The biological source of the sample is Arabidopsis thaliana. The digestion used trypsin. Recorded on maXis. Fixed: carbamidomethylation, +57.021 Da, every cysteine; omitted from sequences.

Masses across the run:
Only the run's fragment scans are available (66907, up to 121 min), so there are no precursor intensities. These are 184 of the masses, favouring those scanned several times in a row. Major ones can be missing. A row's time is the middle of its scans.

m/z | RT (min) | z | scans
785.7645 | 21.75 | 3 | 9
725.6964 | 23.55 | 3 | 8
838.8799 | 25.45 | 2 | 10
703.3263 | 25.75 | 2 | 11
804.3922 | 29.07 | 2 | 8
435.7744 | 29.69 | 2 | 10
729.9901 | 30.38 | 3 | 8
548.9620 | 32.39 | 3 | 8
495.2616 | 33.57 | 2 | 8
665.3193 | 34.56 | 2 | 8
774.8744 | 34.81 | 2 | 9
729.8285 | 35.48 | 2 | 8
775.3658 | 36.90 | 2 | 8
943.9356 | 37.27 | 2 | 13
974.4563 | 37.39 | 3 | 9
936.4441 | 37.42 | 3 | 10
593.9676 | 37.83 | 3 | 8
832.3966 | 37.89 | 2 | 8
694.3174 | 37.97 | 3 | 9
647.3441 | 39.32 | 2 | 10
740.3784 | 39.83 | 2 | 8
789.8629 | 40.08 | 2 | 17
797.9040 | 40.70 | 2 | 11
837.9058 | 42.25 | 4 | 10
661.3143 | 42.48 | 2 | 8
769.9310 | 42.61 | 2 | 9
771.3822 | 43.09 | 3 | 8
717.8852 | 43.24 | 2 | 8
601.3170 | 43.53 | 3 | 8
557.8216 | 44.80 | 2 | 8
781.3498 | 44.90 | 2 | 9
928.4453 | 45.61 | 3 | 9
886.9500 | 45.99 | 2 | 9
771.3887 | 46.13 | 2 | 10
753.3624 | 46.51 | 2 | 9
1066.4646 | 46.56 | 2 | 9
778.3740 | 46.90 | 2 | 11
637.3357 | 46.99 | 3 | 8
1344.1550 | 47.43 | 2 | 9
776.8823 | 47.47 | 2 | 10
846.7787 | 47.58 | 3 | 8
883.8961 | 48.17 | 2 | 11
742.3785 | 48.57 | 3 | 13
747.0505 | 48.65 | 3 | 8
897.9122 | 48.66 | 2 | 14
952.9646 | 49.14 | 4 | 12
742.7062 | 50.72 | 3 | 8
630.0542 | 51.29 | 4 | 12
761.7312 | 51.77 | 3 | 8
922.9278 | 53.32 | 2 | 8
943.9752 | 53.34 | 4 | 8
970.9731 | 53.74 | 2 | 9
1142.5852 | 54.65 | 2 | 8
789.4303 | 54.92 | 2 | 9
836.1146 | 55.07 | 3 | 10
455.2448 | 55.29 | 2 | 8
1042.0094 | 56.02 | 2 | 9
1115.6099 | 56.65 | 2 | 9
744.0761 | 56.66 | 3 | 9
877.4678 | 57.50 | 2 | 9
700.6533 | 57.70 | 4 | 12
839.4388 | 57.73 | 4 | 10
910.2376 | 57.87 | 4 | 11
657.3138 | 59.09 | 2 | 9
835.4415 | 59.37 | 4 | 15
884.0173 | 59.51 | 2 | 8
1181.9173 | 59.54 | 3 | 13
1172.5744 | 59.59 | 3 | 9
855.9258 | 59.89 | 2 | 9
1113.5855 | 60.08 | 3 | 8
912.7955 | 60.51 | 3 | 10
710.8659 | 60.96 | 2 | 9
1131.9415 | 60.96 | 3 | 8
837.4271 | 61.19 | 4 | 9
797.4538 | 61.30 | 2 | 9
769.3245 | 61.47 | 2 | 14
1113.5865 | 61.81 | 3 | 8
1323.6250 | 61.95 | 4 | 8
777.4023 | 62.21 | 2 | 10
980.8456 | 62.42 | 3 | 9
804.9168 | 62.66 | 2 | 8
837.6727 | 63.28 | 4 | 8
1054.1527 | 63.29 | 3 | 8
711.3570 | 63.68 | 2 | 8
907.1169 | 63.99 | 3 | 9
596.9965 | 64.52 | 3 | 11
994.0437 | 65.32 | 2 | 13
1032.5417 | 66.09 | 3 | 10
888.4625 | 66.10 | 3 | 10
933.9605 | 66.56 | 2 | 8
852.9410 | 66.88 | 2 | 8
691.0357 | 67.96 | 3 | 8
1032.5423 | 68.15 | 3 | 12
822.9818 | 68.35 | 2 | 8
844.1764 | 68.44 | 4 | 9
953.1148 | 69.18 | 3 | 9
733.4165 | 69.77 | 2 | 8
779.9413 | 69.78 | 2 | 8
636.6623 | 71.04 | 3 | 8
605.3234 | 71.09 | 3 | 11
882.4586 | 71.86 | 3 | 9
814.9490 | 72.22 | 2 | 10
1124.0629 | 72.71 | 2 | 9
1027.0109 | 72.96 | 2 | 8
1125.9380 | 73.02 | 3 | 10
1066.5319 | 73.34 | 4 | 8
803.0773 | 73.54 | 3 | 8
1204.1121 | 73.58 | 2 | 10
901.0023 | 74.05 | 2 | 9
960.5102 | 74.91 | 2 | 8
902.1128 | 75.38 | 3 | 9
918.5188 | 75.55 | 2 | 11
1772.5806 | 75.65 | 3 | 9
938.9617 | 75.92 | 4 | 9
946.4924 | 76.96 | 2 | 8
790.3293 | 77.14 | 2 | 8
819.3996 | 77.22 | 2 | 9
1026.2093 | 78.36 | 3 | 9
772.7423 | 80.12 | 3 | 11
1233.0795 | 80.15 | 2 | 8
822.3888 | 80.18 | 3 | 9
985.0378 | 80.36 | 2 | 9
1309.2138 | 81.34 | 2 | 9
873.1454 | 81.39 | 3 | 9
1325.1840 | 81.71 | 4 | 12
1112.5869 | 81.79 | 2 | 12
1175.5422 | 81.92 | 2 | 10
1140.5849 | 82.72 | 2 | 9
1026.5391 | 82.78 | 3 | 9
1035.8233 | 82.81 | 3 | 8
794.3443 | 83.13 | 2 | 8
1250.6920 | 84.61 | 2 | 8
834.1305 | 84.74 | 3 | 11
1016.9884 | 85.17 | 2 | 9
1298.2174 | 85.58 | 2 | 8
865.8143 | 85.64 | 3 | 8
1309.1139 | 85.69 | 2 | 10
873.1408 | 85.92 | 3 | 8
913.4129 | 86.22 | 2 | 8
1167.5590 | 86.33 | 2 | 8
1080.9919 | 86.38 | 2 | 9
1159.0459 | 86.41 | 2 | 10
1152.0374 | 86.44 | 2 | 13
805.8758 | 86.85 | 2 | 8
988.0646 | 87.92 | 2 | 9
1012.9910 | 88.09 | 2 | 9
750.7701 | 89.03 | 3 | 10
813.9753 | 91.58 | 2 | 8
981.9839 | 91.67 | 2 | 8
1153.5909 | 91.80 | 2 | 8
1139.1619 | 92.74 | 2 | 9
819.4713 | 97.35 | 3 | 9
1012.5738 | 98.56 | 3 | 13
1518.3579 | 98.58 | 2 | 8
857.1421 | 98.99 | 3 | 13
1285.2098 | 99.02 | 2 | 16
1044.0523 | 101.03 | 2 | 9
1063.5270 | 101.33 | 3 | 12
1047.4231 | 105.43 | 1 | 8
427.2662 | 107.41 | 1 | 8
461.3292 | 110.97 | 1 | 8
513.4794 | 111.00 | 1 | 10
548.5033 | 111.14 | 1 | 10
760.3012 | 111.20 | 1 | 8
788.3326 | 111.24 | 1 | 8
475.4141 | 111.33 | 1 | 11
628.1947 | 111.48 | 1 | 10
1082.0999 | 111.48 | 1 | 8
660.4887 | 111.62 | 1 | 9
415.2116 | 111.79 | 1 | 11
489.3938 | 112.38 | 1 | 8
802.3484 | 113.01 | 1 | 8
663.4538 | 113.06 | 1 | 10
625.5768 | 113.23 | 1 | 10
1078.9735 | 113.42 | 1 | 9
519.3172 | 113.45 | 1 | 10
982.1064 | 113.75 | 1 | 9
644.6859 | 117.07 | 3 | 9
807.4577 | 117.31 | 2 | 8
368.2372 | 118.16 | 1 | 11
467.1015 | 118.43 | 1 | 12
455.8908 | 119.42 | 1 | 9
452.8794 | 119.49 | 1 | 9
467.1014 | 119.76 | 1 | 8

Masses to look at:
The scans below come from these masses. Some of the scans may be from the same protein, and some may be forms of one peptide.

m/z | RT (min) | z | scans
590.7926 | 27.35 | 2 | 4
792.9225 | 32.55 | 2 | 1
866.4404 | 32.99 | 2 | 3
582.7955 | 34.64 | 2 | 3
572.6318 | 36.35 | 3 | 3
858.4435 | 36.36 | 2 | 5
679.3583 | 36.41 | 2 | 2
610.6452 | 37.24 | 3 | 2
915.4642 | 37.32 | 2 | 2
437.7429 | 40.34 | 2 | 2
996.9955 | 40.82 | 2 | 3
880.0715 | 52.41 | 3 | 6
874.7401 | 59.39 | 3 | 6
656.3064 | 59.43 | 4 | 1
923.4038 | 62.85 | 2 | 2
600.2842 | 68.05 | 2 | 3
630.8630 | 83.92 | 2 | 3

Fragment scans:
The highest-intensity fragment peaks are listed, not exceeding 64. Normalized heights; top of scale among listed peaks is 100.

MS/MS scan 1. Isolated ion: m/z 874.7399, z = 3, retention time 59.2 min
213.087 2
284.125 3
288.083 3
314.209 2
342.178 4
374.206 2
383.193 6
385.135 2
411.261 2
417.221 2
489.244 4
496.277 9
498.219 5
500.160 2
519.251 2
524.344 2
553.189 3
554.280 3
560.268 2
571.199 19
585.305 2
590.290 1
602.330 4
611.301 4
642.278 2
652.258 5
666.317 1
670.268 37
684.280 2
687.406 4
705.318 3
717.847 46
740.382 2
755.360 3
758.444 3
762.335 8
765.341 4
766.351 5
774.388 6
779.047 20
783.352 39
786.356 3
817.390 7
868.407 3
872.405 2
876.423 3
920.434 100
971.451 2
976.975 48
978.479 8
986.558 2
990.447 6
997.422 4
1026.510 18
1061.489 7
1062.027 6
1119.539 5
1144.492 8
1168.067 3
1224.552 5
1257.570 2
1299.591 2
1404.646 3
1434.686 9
Fragment annotation: [(417.22, "y_4"), (554.28, "y_5 +H"), (740.38, "y_7 +SV"), (971.45, "y_9 +CA"), (1299.59, "y_13"), (920.43, "y_19++"), (976.98, "y_20++ +I"), (1026.51, "y_21++ +V"), (1062.03, "y_22++ +A"), (1119.54, "y_23++ +D"), (1168.07, "y_24++ +P"), (779.05, "y_24+++"), (817.39, "y_25+++ +D"), (288.08, "b_3 +GDD"), (385.14, "b_4 +P"), (500.16, "b_5 +D"), (571.20, "b_6 +A"), (670.27, "b_7 +V"), (783.35, "b_8 +I"), (1224.55, "b_26++"), (553.19, "b_6-H2O"), (652.26, "b_7-H2O"), (765.34, "b_8-H2O"), (642.28, "a_7"), (755.36, "a_8"), (213.09, "internal DP"), (284.13, "internal PDA"), (383.19, "internal PDAV"), (496.28, "internal PDAVI")]
Likeliest peptide: GDDPDAVIPGLMAAGEAACASVHGANR
Confidence in the match: 0.90
Protein: Succinate dehydrogenase [ubiquinone] flavoprotein subunit 1, mitochondrial (SDH1-1, O82663)
Further peaks fit a co-eluting peptide: NVQFIFSEDFGTEGR (2+), giving b_3 342.18, b_4 489.24, y_5 519.25, b_5 602.33, y_6 666.32, y_9 997.42, y_10 1144.49, y_11 1257.57, y_12 1404.65

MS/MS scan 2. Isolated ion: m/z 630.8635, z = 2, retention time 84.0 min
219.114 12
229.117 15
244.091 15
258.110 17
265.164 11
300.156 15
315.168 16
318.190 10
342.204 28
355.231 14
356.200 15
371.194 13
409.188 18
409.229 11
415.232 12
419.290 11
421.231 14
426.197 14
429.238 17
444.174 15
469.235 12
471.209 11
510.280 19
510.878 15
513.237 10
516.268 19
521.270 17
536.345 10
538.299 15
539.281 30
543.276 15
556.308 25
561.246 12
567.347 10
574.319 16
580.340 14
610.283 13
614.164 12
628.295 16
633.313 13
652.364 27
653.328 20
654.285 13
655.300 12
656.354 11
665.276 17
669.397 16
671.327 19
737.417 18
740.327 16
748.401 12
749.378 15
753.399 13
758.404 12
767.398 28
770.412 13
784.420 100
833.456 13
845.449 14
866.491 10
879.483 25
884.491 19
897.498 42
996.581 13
Fragment annotation: [(556.31, "b_6"), (669.40, "b_7 +L"), (784.42, "b_8 +D"), (897.50, "b_9 +I"), (996.58, "b_10 +V"), (574.32, "y_5-H2O"), (426.20, "b_5-NH3"), (538.30, "b_6-H2O"), (539.28, "b_6-NH3"), (652.36, "b_7-NH3"), (767.40, "b_8-NH3"), (879.48, "b_9-H2O"), (315.17, "internal NSL"), (342.20, "internal LLD")]
Likeliest peptide: LGANSLLDIVVF
Confidence in the match: 0.70
Other candidates: none of these (0.30)
Protein: Succinate dehydrogenase [ubiquinone] flavoprotein subunit 1, mitochondrial (SDH1-1, O82663) (or a close relative), if the peptide is right

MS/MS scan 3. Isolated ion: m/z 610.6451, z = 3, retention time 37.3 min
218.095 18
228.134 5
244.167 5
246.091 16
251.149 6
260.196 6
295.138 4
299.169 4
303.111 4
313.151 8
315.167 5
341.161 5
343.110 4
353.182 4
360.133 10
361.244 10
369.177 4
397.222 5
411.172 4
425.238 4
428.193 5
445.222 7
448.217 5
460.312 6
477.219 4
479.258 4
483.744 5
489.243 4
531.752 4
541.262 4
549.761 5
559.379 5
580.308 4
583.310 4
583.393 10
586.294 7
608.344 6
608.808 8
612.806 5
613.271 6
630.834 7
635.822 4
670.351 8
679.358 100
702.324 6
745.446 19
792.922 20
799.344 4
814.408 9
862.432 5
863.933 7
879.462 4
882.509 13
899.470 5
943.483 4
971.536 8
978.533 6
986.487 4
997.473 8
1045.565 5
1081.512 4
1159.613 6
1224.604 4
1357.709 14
Fragment annotation: [(260.20, "y_2 +IK"), (361.24, "y_3 +T"), (460.31, "y_4 +V"), (559.38, "y_5 +V"), (745.45, "y_7 +GE"), (882.51, "y_8 +H"), (1045.57, "y_9 +Y"), (1159.61, "y_10 +N"), (580.31, "y_10++"), (630.83, "y_11++ +T"), (1357.71, "y_12 +P"), (679.36, "y_12++"), (792.92, "y_15++ +GGI"), (246.09, "b_2 +NM"), (303.11, "b_3 +G"), (360.13, "b_4 +G"), (670.35, "y_12-H2O++"), (343.11, "b_4-NH3"), (218.10, "a_2"), (228.13, "internal GGI"), (295.14, "internal PTN-H2O"), (313.15, "internal PTN"), (613.27, "internal PTNYH")]
Likeliest peptide: NMGGIPTNYHGEVVTIK
Confidence in the match: 0.99
Protein: Succinate dehydrogenase [ubiquinone] flavoprotein subunit 1, mitochondrial (SDH1-1, O82663)

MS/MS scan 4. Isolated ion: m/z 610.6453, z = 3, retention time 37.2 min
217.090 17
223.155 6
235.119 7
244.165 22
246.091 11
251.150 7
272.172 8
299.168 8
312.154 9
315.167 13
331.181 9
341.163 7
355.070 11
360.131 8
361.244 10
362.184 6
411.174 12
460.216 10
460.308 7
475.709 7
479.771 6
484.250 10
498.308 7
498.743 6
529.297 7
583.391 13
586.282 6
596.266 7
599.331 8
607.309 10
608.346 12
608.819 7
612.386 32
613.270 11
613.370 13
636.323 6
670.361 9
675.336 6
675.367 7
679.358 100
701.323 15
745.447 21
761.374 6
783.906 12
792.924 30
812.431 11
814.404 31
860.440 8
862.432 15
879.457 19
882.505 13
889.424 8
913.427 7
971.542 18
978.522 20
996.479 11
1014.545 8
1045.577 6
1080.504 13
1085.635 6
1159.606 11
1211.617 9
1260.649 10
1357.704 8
Same precursor as scan 3 and at about the same time. The peaks in common include that scan's y_4, y_7, y_8, y_9, y_10, y_12, y_12++ and y_15++.
Fragment annotation: [(361.24, "y_3 +TIK"), (460.31, "y_4 +V"), (745.45, "y_7 +GEV"), (882.51, "y_8 +H"), (1045.58, "y_9 +Y"), (1159.61, "y_10 +N"), (1260.65, "y_11 +T"), (1357.70, "y_12 +P"), (679.36, "y_12++"), (792.92, "y_15++ +GGI"), (246.09, "b_2 +NM"), (360.13, "b_4 +GG"), (670.36, "y_12-H2O++"), (783.91, "y_15-H2O++"), (613.27, "internal PTNYH")]
Likeliest peptide: NMGGIPTNYHGEVVTIK
Confidence in the match: 0.99
Protein: Succinate dehydrogenase [ubiquinone] flavoprotein subunit 1, mitochondrial (SDH1-1, O82663)

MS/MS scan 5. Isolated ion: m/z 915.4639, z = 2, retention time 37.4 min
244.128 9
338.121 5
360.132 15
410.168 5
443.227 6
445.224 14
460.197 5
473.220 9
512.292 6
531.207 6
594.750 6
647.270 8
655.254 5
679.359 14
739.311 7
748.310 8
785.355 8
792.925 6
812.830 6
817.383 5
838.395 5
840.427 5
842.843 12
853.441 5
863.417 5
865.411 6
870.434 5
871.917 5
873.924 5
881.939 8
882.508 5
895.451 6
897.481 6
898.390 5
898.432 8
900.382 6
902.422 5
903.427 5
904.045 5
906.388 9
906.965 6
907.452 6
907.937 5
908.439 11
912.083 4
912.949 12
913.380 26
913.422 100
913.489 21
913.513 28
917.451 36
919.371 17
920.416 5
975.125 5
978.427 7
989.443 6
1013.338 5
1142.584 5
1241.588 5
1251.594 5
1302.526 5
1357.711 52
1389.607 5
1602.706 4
Same neutral mass as scan 3, at another charge and at about the same time. The peaks in common include that scan's b_4, y_8, y_12, y_12++ and y_15++.
Fragment annotation: [(882.51, "y_8"), (1357.71, "y_12"), (679.36, "y_12++"), (792.93, "y_15++ +GGI"), (360.13, "b_4"), (473.22, "b_5 +I"), (785.36, "b_8 +PTN"), (1142.58, "y_10-NH3"), (445.22, "a_5"), (906.97, "precursor-NH3++")]
Likeliest peptide: NMGGIPTNYHGEVVTIK
Confidence in the match: 0.75
Other candidates: none of these (0.25)
Protein: Succinate dehydrogenase [ubiquinone] flavoprotein subunit 1, mitochondrial (SDH1-1, O82663), if the peptide is right

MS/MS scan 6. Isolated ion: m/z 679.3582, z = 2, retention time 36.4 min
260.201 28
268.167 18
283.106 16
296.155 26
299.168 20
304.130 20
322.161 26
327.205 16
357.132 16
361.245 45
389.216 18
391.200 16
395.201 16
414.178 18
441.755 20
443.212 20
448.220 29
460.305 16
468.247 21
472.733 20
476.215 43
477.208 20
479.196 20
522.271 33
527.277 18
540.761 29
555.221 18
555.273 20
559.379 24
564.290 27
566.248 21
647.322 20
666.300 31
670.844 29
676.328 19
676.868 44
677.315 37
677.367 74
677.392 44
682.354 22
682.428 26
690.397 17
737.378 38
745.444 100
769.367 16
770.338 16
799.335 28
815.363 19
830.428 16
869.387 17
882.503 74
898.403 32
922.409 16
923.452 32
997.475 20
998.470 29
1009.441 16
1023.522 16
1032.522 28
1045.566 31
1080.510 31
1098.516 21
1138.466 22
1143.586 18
Compared with scan 3, this peptide measures about 472.21 Da lighter. Recurring here: that scan's y_3, y_4, y_5, y_7, y_8 and y_9.
Fragment annotation: [(361.25, "y_3 +TIK"), (460.31, "y_4 +V"), (559.38, "y_5 +V"), (745.44, "y_7 +GE"), (882.50, "y_8 +H"), (441.76, "y_8++"), (1045.57, "y_9 +Y"), (476.22, "b_4"), (799.34, "b_7 +HGE"), (898.40, "b_8 +V"), (997.48, "b_9 +V"), (1098.52, "b_10 +T"), (1080.51, "b_10-H2O"), (540.76, "b_10-H2O++"), (448.22, "a_4"), (670.84, "precursor-NH3++")]
Likeliest peptide: PTNYHGEVVTIK
Confidence in the match: 0.99
Protein: Succinate dehydrogenase [ubiquinone] flavoprotein subunit 1, mitochondrial (SDH1-1, O82663)

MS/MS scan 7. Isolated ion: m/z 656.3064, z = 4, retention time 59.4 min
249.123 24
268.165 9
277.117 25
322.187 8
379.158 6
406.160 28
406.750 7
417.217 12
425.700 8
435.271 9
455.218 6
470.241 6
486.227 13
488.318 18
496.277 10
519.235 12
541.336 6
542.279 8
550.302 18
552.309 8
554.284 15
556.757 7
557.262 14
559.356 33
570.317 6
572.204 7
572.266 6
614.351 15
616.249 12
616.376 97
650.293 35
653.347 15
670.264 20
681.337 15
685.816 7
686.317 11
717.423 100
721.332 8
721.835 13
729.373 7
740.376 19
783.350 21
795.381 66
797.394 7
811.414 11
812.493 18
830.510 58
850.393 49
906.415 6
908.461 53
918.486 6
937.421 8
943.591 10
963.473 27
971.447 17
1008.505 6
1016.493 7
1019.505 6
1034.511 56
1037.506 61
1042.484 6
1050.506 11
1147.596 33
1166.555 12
Same neutral mass as scan 1, at another charge and at about the same time. Recurring here: that scan's b_7, b_8, y_4, y_5, y_7 and y_9.
Fragment annotation: [(417.22, "y_4"), (554.28, "y_5 +H"), (653.35, "y_6 +V"), (740.38, "y_7 +S"), (811.41, "y_8 +A"), (971.45, "y_9 +C"), (486.23, "y_9++"), (1042.48, "y_10 +A"), (557.26, "y_11++ +A"), (650.29, "y_13++ +GE"), (685.82, "y_14++ +A"), (721.33, "y_15++ +A"), (670.26, "b_7"), (783.35, "b_8 +I"), (937.42, "b_10 +PG"), (1050.51, "b_11 +L"), (686.32, "y_14++ iso1"), (721.84, "y_15++ iso1")]
Likeliest peptide: GDDPDAVIPGLMAAGEAACASVHGANR
Confidence in the match: 0.99
Protein: Succinate dehydrogenase [ubiquinone] flavoprotein subunit 1, mitochondrial (SDH1-1, O82663)

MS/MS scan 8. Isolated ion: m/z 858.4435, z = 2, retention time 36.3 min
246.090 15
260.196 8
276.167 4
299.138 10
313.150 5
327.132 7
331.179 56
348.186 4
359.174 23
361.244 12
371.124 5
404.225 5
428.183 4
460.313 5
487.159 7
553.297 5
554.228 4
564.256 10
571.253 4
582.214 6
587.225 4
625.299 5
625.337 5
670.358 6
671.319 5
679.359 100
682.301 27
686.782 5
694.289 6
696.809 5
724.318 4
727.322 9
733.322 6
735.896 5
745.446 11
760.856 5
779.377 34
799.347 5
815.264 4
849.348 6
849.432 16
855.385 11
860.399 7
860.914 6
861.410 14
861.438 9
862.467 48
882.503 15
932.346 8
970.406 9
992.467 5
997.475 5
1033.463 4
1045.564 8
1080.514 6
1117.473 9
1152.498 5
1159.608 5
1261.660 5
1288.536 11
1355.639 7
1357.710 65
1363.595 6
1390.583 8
Against scan 3, this peptide measures about 114.04 Da lighter. The peaks in common include scan 3's y_3, y_4, y_7, y_8, y_9, y_10, y_12 and y_12++. Moved by the same mass, divided by the ion's charge: scan 3's b_4 to 246.09 (b_3 here), y_15++ to 735.90 (y_13++ here).
Fragment annotation: [(260.20, "y_2 +IK"), (361.24, "y_3 +T"), (460.31, "y_4 +V"), (745.45, "y_7 +GEV"), (882.50, "y_8 +H"), (1045.56, "y_9 +Y"), (1159.61, "y_10 +N"), (1357.71, "y_12 +PT"), (679.36, "y_12++"), (735.90, "y_13++ +I"), (246.09, "b_3 +MGG"), (359.17, "b_4 +I"), (671.32, "b_7 +PTN"), (1355.64, "b_13"), (670.36, "y_12-H2O++"), (331.18, "a_4"), (849.43, "precursor-H2O++"), (313.15, "internal PTN")]
Likeliest peptide: MGGIPTNYHGEVVTIK
Confidence in the match: 0.99
Protein: Succinate dehydrogenase [ubiquinone] flavoprotein subunit 1, mitochondrial (SDH1-1, O82663)

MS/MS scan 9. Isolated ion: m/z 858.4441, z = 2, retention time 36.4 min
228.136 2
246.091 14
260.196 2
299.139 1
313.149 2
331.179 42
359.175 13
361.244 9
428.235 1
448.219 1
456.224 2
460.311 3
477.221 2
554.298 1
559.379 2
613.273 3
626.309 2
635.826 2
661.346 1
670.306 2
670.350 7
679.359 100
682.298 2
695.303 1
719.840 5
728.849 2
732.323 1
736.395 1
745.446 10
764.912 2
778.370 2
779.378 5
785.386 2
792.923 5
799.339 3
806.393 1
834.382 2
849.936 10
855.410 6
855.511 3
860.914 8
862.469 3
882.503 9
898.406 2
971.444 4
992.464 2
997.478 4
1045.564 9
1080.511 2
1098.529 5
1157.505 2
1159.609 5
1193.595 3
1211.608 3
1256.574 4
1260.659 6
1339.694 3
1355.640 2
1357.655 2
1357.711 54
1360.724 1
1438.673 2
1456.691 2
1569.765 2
The same precursor as scan 8 and at about the same time. Shared peaks include scan 8's y_3, y_4, y_7, y_8, y_9, y_10, y_12 and y_12++.
Fragment annotation: [(260.20, "y_2 +IK"), (361.24, "y_3 +T"), (460.31, "y_4 +V"), (559.38, "y_5 +V"), (745.45, "y_7 +GE"), (882.50, "y_8 +H"), (1045.56, "y_9 +Y"), (1159.61, "y_10 +N"), (1260.66, "y_11 +T"), (1357.71, "y_12 +P"), (679.36, "y_12++"), (792.92, "y_15++ +GGI"), (246.09, "b_3 +MGG"), (359.18, "b_4 +I"), (456.22, "b_5 +P"), (834.38, "b_8 +TNY"), (971.44, "b_9 +H"), (1157.51, "b_11 +GE"), (1256.57, "b_12 +V"), (1355.64, "b_13 +V"), (1456.69, "b_14 +T"), (728.85, "b_14++"), (1569.77, "b_15 +I"), (785.39, "b_15++"), (1339.69, "y_12-H2O"), (670.35, "y_12-H2O++"), (477.22, "b_9-H2O++"), (1438.67, "b_14-H2O"), (719.84, "b_14-H2O++"), (331.18, "a_4"), (428.24, "a_5"), (849.94, "precursor-NH3++"), (228.14, "internal GGI"), (313.15, "internal PTN"), (613.27, "internal PTNYH")]
Likeliest peptide: MGGIPTNYHGEVVTIK
Confidence in the match: 0.99
Protein: Succinate dehydrogenase [ubiquinone] flavoprotein subunit 1, mitochondrial (SDH1-1, O82663)

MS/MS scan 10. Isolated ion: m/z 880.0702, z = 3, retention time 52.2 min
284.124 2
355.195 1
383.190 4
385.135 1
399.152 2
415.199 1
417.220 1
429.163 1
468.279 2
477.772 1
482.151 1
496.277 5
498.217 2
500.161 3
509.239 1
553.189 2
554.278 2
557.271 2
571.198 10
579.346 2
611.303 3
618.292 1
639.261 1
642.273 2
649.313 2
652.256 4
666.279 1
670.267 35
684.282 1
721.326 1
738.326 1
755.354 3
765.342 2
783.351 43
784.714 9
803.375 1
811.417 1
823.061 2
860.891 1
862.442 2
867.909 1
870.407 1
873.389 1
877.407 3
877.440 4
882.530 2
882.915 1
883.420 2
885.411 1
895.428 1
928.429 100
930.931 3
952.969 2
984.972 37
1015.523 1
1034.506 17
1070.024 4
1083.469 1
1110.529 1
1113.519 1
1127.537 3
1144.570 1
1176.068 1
Against scan 1, the neutral mass is about 15.99 Da heavier. Shared peaks include that scan's b_4, b_5, b_6, b_7, b_8, y_4 and y_5. Shifted by that mass, divided by the ion's charge: that scan's y_19++ to 928.43, y_20++ to 984.97, y_21++ to 1034.51, y_22++ to 1070.02, y_23++ to 1127.54.
Fragment annotation: [(417.22, "y_4"), (554.28, "y_5 +H"), (811.42, "y_8 +ASV"), (1113.52, "y_11 +AAC"), (721.33, "y_15++"), (928.43, "y_19++"), (984.97, "y_20++ +I"), (1034.51, "y_21++ +V"), (1070.02, "y_22++ +A"), (1127.54, "y_23++ +D"), (1176.07, "y_24++ +P"), (385.14, "b_4"), (500.16, "b_5 +D"), (571.20, "b_6 +A"), (670.27, "b_7 +V"), (783.35, "b_8 +I"), (952.97, "y_20-CH4SO++"), (482.15, "b_5-H2O"), (553.19, "b_6-H2O"), (652.26, "b_7-H2O"), (765.34, "b_8-H2O"), (642.27, "a_7"), (755.35, "a_8"), (284.12, "internal PDA"), (383.19, "internal PDAV"), (399.15, "internal DPDA"), (415.20, "internal PGLM(ox)"), (496.28, "internal PDAVI"), (557.27, "internal PGLM(ox)AA")]
Likeliest peptide: GDDPDAVIPGLM(ox)AAGEAACASVHGANR
Confidence in the match: 0.90
Protein: Succinate dehydrogenase [ubiquinone] flavoprotein subunit 1, mitochondrial (SDH1-1, O82663)

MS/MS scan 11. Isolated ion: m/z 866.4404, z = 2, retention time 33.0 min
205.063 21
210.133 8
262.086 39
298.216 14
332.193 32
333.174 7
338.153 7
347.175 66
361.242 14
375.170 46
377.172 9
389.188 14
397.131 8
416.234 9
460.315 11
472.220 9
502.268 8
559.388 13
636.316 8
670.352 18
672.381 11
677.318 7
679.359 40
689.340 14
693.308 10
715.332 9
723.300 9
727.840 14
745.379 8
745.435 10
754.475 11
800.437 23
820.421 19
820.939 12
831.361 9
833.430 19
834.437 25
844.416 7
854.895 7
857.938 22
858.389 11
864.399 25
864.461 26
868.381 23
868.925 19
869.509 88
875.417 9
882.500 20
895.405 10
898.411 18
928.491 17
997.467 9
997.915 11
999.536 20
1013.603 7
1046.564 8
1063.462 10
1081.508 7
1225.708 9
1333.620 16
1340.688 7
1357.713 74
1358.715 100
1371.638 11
Relative to scan 9, this peptide measures about 15.99 Da heavier. Shared peaks include that scan's y_3, y_4, y_5, y_7, y_8, y_12 and y_12++. Moved by the same mass: scan 9's b_3 to 262.09, b_4 to 375.17, b_5 to 472.22, b_13 to 1371.64.
Fragment annotation: [(361.24, "y_3 +TIK"), (460.32, "y_4 +V"), (559.39, "y_5 +V"), (745.44, "y_7 +GE"), (882.50, "y_8 +H"), (1357.71, "y_12"), (679.36, "y_12++"), (205.06, "b_2 +M(ox)G"), (262.09, "b_3 +G"), (375.17, "b_4 +I"), (472.22, "b_5 +P"), (1371.64, "b_13"), (1340.69, "y_12-NH3"), (670.35, "y_12-H2O++"), (677.32, "b_13-H2O++"), (727.84, "b_14-H2O++"), (347.18, "a_4"), (834.44, "precursor-CH4SO++"), (857.94, "precursor-NH3++"), (1358.72, "y_12 iso1")]
Likeliest peptide: M(ox)GGIPTNYHGEVVTIK
Confidence in the match: 0.99
Protein: Succinate dehydrogenase [ubiquinone] flavoprotein subunit 1, mitochondrial (SDH1-1, O82663)

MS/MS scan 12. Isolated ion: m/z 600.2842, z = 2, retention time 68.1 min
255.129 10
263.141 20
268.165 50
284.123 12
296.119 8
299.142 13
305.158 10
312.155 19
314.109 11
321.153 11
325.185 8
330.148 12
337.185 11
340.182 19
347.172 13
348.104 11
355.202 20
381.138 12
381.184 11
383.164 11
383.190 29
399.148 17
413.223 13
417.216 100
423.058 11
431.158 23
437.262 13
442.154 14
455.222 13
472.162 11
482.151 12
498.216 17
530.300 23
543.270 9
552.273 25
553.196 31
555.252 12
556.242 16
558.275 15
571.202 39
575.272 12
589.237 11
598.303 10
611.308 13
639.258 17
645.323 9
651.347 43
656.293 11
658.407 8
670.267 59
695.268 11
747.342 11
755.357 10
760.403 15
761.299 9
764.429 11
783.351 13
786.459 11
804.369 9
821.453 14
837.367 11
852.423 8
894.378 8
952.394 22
Compared with scan 1, this peptide measures about 1422.64 Da lighter. Shared peaks include that scan's b_6, b_7 and b_8.
Fragment annotation: [(263.14, "y_2 +LM"), (417.22, "y_4 +PG"), (530.30, "y_5 +I"), (571.20, "b_6"), (670.27, "b_7 +V"), (783.35, "b_8 +I"), (482.15, "b_5-H2O"), (755.36, "a_8"), (268.17, "internal IPG"), (284.12, "internal PDA"), (383.19, "internal PDAV"), (399.15, "internal DPDA")]
Likeliest peptide: GDDPDAVIPGLM
Confidence in the match: 0.75
Other candidates: none of these (0.25)
Protein: Succinate dehydrogenase [ubiquinone] flavoprotein subunit 1, mitochondrial (SDH1-1, O82663), if the peptide is right

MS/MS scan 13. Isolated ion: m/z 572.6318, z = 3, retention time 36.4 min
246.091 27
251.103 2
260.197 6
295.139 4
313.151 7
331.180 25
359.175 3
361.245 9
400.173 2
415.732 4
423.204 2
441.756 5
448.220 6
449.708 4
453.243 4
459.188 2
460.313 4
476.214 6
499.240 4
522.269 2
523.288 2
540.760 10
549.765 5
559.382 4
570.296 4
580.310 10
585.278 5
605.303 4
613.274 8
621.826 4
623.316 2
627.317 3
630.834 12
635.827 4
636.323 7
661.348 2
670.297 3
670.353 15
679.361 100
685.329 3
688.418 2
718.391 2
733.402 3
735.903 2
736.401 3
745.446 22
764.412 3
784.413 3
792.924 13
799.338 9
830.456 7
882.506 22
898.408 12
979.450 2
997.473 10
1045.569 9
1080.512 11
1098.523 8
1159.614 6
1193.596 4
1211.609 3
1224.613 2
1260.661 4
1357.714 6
Same neutral mass as scan 9, at another charge and at about the same time. The peaks in common include that scan's y_7, y_8, y_9, y_10, y_11, y_12, y_12++ and y_15++.
Fragment annotation: [(260.20, "y_2 +IK"), (361.25, "y_3 +T"), (460.31, "y_4 +V"), (559.38, "y_5 +V"), (688.42, "y_6 +E"), (745.45, "y_7 +G"), (882.51, "y_8 +H"), (441.76, "y_8++"), (1045.57, "y_9 +Y"), (523.29, "y_9++"), (1159.61, "y_10 +N"), (580.31, "y_10++"), (1260.66, "y_11 +T"), (630.83, "y_11++"), (1357.71, "y_12 +P"), (679.36, "y_12++"), (735.90, "y_13++ +I"), (764.41, "y_14++ +G"), (792.92, "y_15++ +G"), (246.09, "b_3 +MGG"), (359.18, "b_4 +I"), (621.83, "y_11-H2O++"), (670.35, "y_12-H2O++"), (784.41, "y_15-NH3++"), (331.18, "a_4"), (295.14, "internal PTN-H2O"), (313.15, "internal PTN"), (476.21, "internal PTNY"), (613.27, "internal PTNYH"), (670.30, "internal PTNYHG"), (736.40, "y_13++ iso1")]
Likeliest peptide: MGGIPTNYHGEVVTIK
Confidence in the match: 0.99
Protein: Succinate dehydrogenase [ubiquinone] flavoprotein subunit 1, mitochondrial (SDH1-1, O82663)

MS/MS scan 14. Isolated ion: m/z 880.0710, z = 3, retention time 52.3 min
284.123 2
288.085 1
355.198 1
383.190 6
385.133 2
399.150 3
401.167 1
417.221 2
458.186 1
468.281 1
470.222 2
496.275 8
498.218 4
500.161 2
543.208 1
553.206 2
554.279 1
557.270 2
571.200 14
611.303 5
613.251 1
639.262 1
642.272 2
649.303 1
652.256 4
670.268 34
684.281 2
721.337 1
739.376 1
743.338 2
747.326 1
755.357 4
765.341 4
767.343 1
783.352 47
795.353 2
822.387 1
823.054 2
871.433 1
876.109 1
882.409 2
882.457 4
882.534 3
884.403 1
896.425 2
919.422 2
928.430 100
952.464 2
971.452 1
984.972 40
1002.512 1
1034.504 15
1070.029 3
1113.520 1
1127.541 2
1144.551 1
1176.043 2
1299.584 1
Same precursor as scan 10 and at about the same time. Shared peaks include scan 10's y_5, y_11, y_15++, y_19++, y_20++, y_21++, y_22++ and y_23++.
Fragment annotation: [(417.22, "y_4"), (554.28, "y_5 +H"), (971.45, "y_9"), (1113.52, "y_11 +AA"), (557.27, "y_11++"), (1299.58, "y_13 +GE"), (721.34, "y_15++ +AA"), (928.43, "y_19++"), (984.97, "y_20++ +I"), (1034.50, "y_21++ +V"), (1070.03, "y_22++ +A"), (1127.54, "y_23++ +D"), (288.09, "b_3 +GDD"), (385.13, "b_4 +P"), (500.16, "b_5 +D"), (571.20, "b_6 +A"), (670.27, "b_7 +V"), (783.35, "b_8 +I"), (896.43, "y_19-CH4SO++"), (1002.51, "y_21-CH4SO++"), (652.26, "b_7-H2O"), (765.34, "b_8-H2O"), (919.42, "b_10-H2O"), (543.21, "a_6"), (642.27, "a_7"), (755.36, "a_8"), (284.12, "internal PDA"), (383.19, "internal PDAV"), (399.15, "internal DPDA"), (496.28, "internal PDAVI")]
Likeliest peptide: GDDPDAVIPGLM(ox)AAGEAACASVHGANR
Confidence in the match: 0.90
Protein: Succinate dehydrogenase [ubiquinone] flavoprotein subunit 1, mitochondrial (SDH1-1, O82663)

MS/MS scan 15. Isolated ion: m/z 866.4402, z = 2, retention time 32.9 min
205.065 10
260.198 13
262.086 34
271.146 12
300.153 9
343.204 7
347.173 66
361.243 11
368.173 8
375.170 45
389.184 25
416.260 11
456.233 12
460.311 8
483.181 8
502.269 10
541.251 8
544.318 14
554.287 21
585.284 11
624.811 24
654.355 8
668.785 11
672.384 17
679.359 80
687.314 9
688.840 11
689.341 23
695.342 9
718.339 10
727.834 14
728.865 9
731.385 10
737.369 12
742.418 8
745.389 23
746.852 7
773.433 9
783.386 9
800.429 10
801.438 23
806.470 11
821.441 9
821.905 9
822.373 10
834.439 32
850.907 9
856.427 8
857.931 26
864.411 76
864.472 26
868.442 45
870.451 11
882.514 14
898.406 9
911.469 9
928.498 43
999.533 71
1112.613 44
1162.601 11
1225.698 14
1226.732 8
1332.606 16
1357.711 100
Same precursor as scan 11 and at about the same time. Shared peaks include scan 11's b_2, b_3, b_4, y_3, y_4, y_8, y_12 and y_12++.
Fragment annotation: [(260.20, "y_2 +IK"), (361.24, "y_3 +T"), (460.31, "y_4 +V"), (882.51, "y_8"), (1357.71, "y_12"), (679.36, "y_12++"), (205.07, "b_2 +M(ox)G"), (262.09, "b_3 +G"), (375.17, "b_4 +I"), (687.31, "b_7 +PTN"), (727.83, "b_14-H2O++"), (347.17, "a_4"), (834.44, "precursor-CH4SO++"), (857.93, "precursor-NH3++")]
Likeliest peptide: M(ox)GGIPTNYHGEVVTIK
Confidence in the match: 0.99
Protein: Succinate dehydrogenase [ubiquinone] flavoprotein subunit 1, mitochondrial (SDH1-1, O82663)

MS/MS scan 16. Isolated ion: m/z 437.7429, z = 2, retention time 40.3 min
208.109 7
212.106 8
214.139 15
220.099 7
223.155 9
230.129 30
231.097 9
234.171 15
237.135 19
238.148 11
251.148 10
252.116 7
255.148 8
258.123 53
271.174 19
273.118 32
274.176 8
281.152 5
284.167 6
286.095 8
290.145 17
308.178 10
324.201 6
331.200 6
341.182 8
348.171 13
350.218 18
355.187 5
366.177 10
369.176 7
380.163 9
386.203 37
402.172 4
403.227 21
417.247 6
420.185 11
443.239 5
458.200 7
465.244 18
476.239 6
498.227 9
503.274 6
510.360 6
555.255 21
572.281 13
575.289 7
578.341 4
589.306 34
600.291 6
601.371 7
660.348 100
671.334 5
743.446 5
Fragment annotation: [(290.15, "y_2 +DR"), (403.23, "y_3 +L"), (589.31, "y_4 +W"), (660.35, "y_5 +A"), (273.12, "y_2-NH3"), (386.20, "y_3-NH3"), (572.28, "y_4-NH3")]
Likeliest peptide: TIAWLDR
Confidence in the match: 0.75
Other candidates: none of these (0.25)
Protein: Succinate dehydrogenase [ubiquinone] flavoprotein subunit 1, mitochondrial (SDH1-1, O82663), if the peptide is right

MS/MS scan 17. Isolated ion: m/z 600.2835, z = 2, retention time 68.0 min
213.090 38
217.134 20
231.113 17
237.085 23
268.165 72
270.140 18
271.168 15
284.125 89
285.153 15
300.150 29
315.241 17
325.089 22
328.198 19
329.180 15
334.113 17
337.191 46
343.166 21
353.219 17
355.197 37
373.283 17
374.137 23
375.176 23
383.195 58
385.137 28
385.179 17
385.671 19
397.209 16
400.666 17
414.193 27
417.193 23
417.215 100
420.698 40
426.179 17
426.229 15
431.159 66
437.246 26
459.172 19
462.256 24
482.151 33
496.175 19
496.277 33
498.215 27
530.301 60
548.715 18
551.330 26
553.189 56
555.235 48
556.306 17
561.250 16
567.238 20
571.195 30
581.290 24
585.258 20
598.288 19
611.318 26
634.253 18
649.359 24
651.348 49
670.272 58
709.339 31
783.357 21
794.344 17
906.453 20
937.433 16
Compared with scan 7, the neutral mass is about 1422.64 Da lighter. Recurring here: that scan's b_7, b_8 and b_10.
Fragment annotation: [(417.22, "y_4"), (530.30, "y_5 +I"), (385.14, "b_4"), (571.20, "b_6 +DA"), (670.27, "b_7 +V"), (783.36, "b_8 +I"), (937.43, "b_10 +PG"), (482.15, "b_5-H2O"), (553.19, "b_6-H2O"), (268.17, "internal IPG"), (284.13, "internal PDA"), (383.20, "internal PDAV"), (496.28, "internal PDAVI")]
Likeliest peptide: GDDPDAVIPGLM
Confidence in the match: 0.80
Other candidates: none of these (0.20)
Protein: Succinate dehydrogenase [ubiquinone] flavoprotein subunit 1, mitochondrial (SDH1-1, O82663), if the peptide is right

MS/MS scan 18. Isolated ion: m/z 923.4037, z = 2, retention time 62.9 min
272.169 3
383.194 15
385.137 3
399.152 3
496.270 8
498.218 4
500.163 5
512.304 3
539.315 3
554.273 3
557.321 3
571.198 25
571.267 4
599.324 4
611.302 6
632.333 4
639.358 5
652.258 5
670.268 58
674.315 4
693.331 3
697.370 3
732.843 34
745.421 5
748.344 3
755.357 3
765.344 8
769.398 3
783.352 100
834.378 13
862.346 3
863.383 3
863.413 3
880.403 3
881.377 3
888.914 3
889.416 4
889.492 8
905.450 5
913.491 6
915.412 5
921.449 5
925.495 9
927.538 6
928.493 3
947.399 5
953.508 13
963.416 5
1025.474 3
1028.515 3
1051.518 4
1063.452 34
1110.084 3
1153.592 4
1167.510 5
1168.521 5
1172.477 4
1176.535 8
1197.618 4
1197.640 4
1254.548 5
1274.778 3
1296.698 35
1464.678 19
Relative to scan 10, the neutral mass is about 792.40 Da lighter. Shared peaks include that scan's b_4, b_5, b_6, b_7 and b_8.
Fragment annotation: [(1063.45, "y_11"), (1176.54, "y_12 +I"), (385.14, "b_4"), (500.16, "b_5 +D"), (571.20, "b_6 +A"), (670.27, "b_7 +V"), (783.35, "b_8 +I"), (880.40, "b_9 +P"), (652.26, "b_7-H2O"), (765.34, "b_8-H2O"), (755.36, "a_8"), (383.19, "internal PDAV"), (399.15, "internal DPDA")]
Likeliest peptide: GDDPDAVIPGLM(ox)AAGEAAC
Confidence in the match: 0.90
Protein: Succinate dehydrogenase [ubiquinone] flavoprotein subunit 1, mitochondrial (SDH1-1, O82663)

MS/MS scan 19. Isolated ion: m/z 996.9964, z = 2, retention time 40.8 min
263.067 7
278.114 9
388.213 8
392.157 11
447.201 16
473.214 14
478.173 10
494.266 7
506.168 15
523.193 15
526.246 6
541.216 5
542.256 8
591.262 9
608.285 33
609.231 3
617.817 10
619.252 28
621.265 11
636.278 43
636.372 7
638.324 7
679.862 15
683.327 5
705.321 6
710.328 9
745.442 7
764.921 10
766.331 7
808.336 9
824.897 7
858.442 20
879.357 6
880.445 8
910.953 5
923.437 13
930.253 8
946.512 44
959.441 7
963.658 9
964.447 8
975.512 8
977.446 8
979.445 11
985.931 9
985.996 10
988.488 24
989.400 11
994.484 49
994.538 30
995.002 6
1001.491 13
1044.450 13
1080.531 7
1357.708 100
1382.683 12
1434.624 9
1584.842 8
Relative to scan 4, the neutral mass is about 163.06 Da heavier. Shared peaks include scan 4's y_7 and y_12. Shifted by that mass: that scan's b_4 to 523.19 (b_5 here).
Fragment annotation: [(745.44, "y_7"), (1357.71, "y_12"), (1584.84, "y_15 +GGI"), (858.44, "y_16++ +M"), (278.11, "b_2 +YN"), (523.19, "b_5 +MGG"), (636.28, "b_6 +I"), (1434.62, "b_13"), (506.17, "b_5-NH3"), (619.25, "b_6-NH3"), (608.29, "a_6"), (988.49, "precursor-NH3++")]
Likeliest peptide: YNMGGIPTNYHGEVVTIK
Confidence in the match: 0.90
Protein: Succinate dehydrogenase [ubiquinone] flavoprotein subunit 1, mitochondrial (SDH1-1, O82663)

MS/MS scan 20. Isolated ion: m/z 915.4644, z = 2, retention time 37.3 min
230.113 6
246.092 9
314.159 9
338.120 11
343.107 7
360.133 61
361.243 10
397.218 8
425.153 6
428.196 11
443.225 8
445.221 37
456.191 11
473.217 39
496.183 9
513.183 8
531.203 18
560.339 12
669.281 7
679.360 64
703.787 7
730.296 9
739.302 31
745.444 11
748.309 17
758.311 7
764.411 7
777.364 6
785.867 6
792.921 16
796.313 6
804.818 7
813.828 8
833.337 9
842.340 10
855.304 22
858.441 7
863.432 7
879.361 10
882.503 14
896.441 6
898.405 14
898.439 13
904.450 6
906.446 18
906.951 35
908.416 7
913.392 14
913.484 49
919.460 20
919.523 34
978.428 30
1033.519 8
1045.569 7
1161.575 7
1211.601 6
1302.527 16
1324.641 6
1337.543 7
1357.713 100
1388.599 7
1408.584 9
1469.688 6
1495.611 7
Same neutral mass as scan 4, in a different charge state and at about the same time. Shared peaks include scan 4's b_4, y_3, y_7, y_8, y_9, y_12, y_12++ and y_15++.
Fragment annotation: [(361.24, "y_3 +TIK"), (745.44, "y_7"), (882.50, "y_8 +H"), (1045.57, "y_9 +Y"), (1357.71, "y_12 +PTN"), (679.36, "y_12++"), (764.41, "y_14++ +GI"), (792.92, "y_15++ +G"), (858.44, "y_16++ +M"), (246.09, "b_2 +NM"), (360.13, "b_4 +GG"), (473.22, "b_5 +I"), (1469.69, "b_14"), (785.87, "b_15++ +T"), (343.11, "b_4-NH3"), (456.19, "b_5-NH3"), (445.22, "a_5"), (906.95, "precursor-NH3++")]
Likeliest peptide: NMGGIPTNYHGEVVTIK
Confidence in the match: 0.99
Protein: Succinate dehydrogenase [ubiquinone] flavoprotein subunit 1, mitochondrial (SDH1-1, O82663)

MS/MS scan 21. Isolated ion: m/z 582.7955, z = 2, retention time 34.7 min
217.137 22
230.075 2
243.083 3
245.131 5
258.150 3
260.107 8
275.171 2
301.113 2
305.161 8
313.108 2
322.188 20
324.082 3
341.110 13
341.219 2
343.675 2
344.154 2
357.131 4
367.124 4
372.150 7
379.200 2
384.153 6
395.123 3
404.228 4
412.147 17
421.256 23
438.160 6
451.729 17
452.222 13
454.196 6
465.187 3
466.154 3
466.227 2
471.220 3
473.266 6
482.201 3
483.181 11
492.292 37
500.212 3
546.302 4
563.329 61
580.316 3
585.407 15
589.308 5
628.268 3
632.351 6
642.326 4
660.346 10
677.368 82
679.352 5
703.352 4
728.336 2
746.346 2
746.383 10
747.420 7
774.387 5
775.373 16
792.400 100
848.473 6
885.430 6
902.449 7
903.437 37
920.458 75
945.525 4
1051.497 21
Fragment annotation: [(322.19, "y_2 +FR"), (421.26, "y_3 +V"), (492.29, "y_4 +A"), (563.33, "y_5 +A"), (677.37, "y_6 +N"), (792.40, "y_7 +N(deam)"), (920.46, "y_8 +Q"), (1051.50, "y_9 +M"), (245.13, "b_2 +IM"), (305.16, "y_2-NH3"), (404.23, "y_3-NH3"), (546.30, "y_5-NH3"), (660.35, "y_6-NH3"), (775.37, "y_7-NH3"), (903.44, "y_8-NH3"), (452.22, "y_8-NH3++"), (217.14, "a_2"), (230.08, "internal N(deam)N"), (260.11, "internal MQ"), (301.11, "internal N(deam)NA"), (372.15, "internal N(deam)NAA")]
Likeliest peptide: IMQN(deam)NAAVFR
Confidence in the match: 0.99
Protein: Succinate dehydrogenase [ubiquinone] flavoprotein subunit 1, mitochondrial (SDH1-1, O82663)

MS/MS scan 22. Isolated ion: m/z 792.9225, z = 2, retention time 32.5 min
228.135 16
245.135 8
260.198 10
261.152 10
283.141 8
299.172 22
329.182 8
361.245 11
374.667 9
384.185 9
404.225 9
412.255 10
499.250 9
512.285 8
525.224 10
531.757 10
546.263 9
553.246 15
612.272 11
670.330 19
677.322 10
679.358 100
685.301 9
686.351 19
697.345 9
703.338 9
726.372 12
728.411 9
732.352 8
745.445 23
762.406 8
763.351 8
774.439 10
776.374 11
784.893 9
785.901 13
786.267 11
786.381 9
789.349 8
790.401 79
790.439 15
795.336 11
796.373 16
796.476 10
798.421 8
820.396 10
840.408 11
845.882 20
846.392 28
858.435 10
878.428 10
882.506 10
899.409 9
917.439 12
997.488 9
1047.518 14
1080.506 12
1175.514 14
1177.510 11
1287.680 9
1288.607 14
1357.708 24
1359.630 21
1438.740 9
Against scan 8, the neutral mass is about 131.04 Da lighter. Recurring here: that scan's y_2, y_3, y_7, y_8, y_12 and y_12++. Shifted by that mass: scan 8's b_4 to 228.14 (b_3 here).
Fragment annotation: [(260.20, "y_2 +IK"), (361.25, "y_3 +T"), (745.45, "y_7"), (882.51, "y_8 +H"), (1357.71, "y_12"), (679.36, "y_12++"), (228.14, "b_3 +GGI"), (703.34, "b_7"), (840.41, "b_8 +H"), (1438.74, "b_14"), (728.41, "y_7-NH3")]
Likeliest peptide: GGIPTNYHGEVVTIK
Confidence in the match: 0.85
Other candidates: none of these (0.15)
Protein: Succinate dehydrogenase [ubiquinone] flavoprotein subunit 1, mitochondrial (SDH1-1, O82663)

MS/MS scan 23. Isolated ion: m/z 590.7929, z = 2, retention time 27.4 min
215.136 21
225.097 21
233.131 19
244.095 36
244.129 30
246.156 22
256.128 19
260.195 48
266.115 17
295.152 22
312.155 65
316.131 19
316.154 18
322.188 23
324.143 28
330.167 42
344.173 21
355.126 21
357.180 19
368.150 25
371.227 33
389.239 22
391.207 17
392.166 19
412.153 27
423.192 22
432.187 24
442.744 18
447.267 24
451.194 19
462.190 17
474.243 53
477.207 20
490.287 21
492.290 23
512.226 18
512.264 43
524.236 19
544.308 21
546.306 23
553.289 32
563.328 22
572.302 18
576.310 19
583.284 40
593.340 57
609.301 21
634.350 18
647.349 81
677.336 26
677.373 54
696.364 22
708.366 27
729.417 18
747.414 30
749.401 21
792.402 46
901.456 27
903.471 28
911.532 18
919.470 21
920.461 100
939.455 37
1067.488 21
Compared with scan 21, this peptide measures about 15.99 Da heavier. Recurring here: scan 21's y_2, y_4, y_5, y_6, y_7 and y_8. Moved by the same mass: that scan's y_9 to 1067.49.
Fragment annotation: [(322.19, "y_2 +FR"), (492.29, "y_4 +AV"), (563.33, "y_5 +A"), (677.37, "y_6 +N"), (792.40, "y_7 +N(deam)"), (920.46, "y_8 +Q"), (1067.49, "y_9 +M(ox)"), (546.31, "y_5-NH3"), (233.13, "a_2")]
Likeliest peptide: IM(ox)QN(deam)NAAVFR
Confidence in the match: 0.98
Protein: Succinate dehydrogenase [ubiquinone] flavoprotein subunit 1, mitochondrial (SDH1-1, O82663)

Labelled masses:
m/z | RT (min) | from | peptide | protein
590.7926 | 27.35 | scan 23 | IM(ox)QN(deam)NAAVFR | SDH1-1
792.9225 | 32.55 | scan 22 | GGIPTNYHGEVVTIK | SDH1-1
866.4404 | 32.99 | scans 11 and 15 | M(ox)GGIPTNYHGEVVTIK | SDH1-1
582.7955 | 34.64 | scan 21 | IMQN(deam)NAAVFR | SDH1-1
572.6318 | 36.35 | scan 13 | MGGIPTNYHGEVVTIK | SDH1-1
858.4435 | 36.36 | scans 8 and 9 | MGGIPTNYHGEVVTIK | SDH1-1
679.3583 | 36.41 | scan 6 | PTNYHGEVVTIK | SDH1-1
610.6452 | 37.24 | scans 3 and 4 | NMGGIPTNYHGEVVTIK | SDH1-1
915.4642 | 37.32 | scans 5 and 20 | NMGGIPTNYHGEVVTIK | SDH1-1
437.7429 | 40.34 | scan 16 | TIAWLDR (uncertain) | SDH1-1, if the peptide is right
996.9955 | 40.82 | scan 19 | YNMGGIPTNYHGEVVTIK | SDH1-1
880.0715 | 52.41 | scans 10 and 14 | GDDPDAVIPGLM(ox)AAGEAACASVHGANR | SDH1-1
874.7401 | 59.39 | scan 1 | GDDPDAVIPGLMAAGEAACASVHGANR | SDH1-1
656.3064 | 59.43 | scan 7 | GDDPDAVIPGLMAAGEAACASVHGANR | SDH1-1
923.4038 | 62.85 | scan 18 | GDDPDAVIPGLM(ox)AAGEAAC | SDH1-1
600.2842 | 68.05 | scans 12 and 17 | GDDPDAVIPGLM (uncertain) | SDH1-1, if the peptide is right
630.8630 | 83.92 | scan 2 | LGANSLLDIVVF (uncertain) | SDH1-1 (or a close relative), if the peptide is right

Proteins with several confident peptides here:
- Scans 1, 3, 4, 6, 7, 8, 9, 10, 11, 13, 14, 15, 18, 19, 20, 21, 22 and 23: 8 peptides of Succinate dehydrogenase [ubiquinone] flavoprotein subunit 1, mitochondrial (SDH1-1, O82663). These scans cover residues 397-441 and 508-517 of its 634 residues. Scans 2, 5, 12, 16 and 17 may belong here too.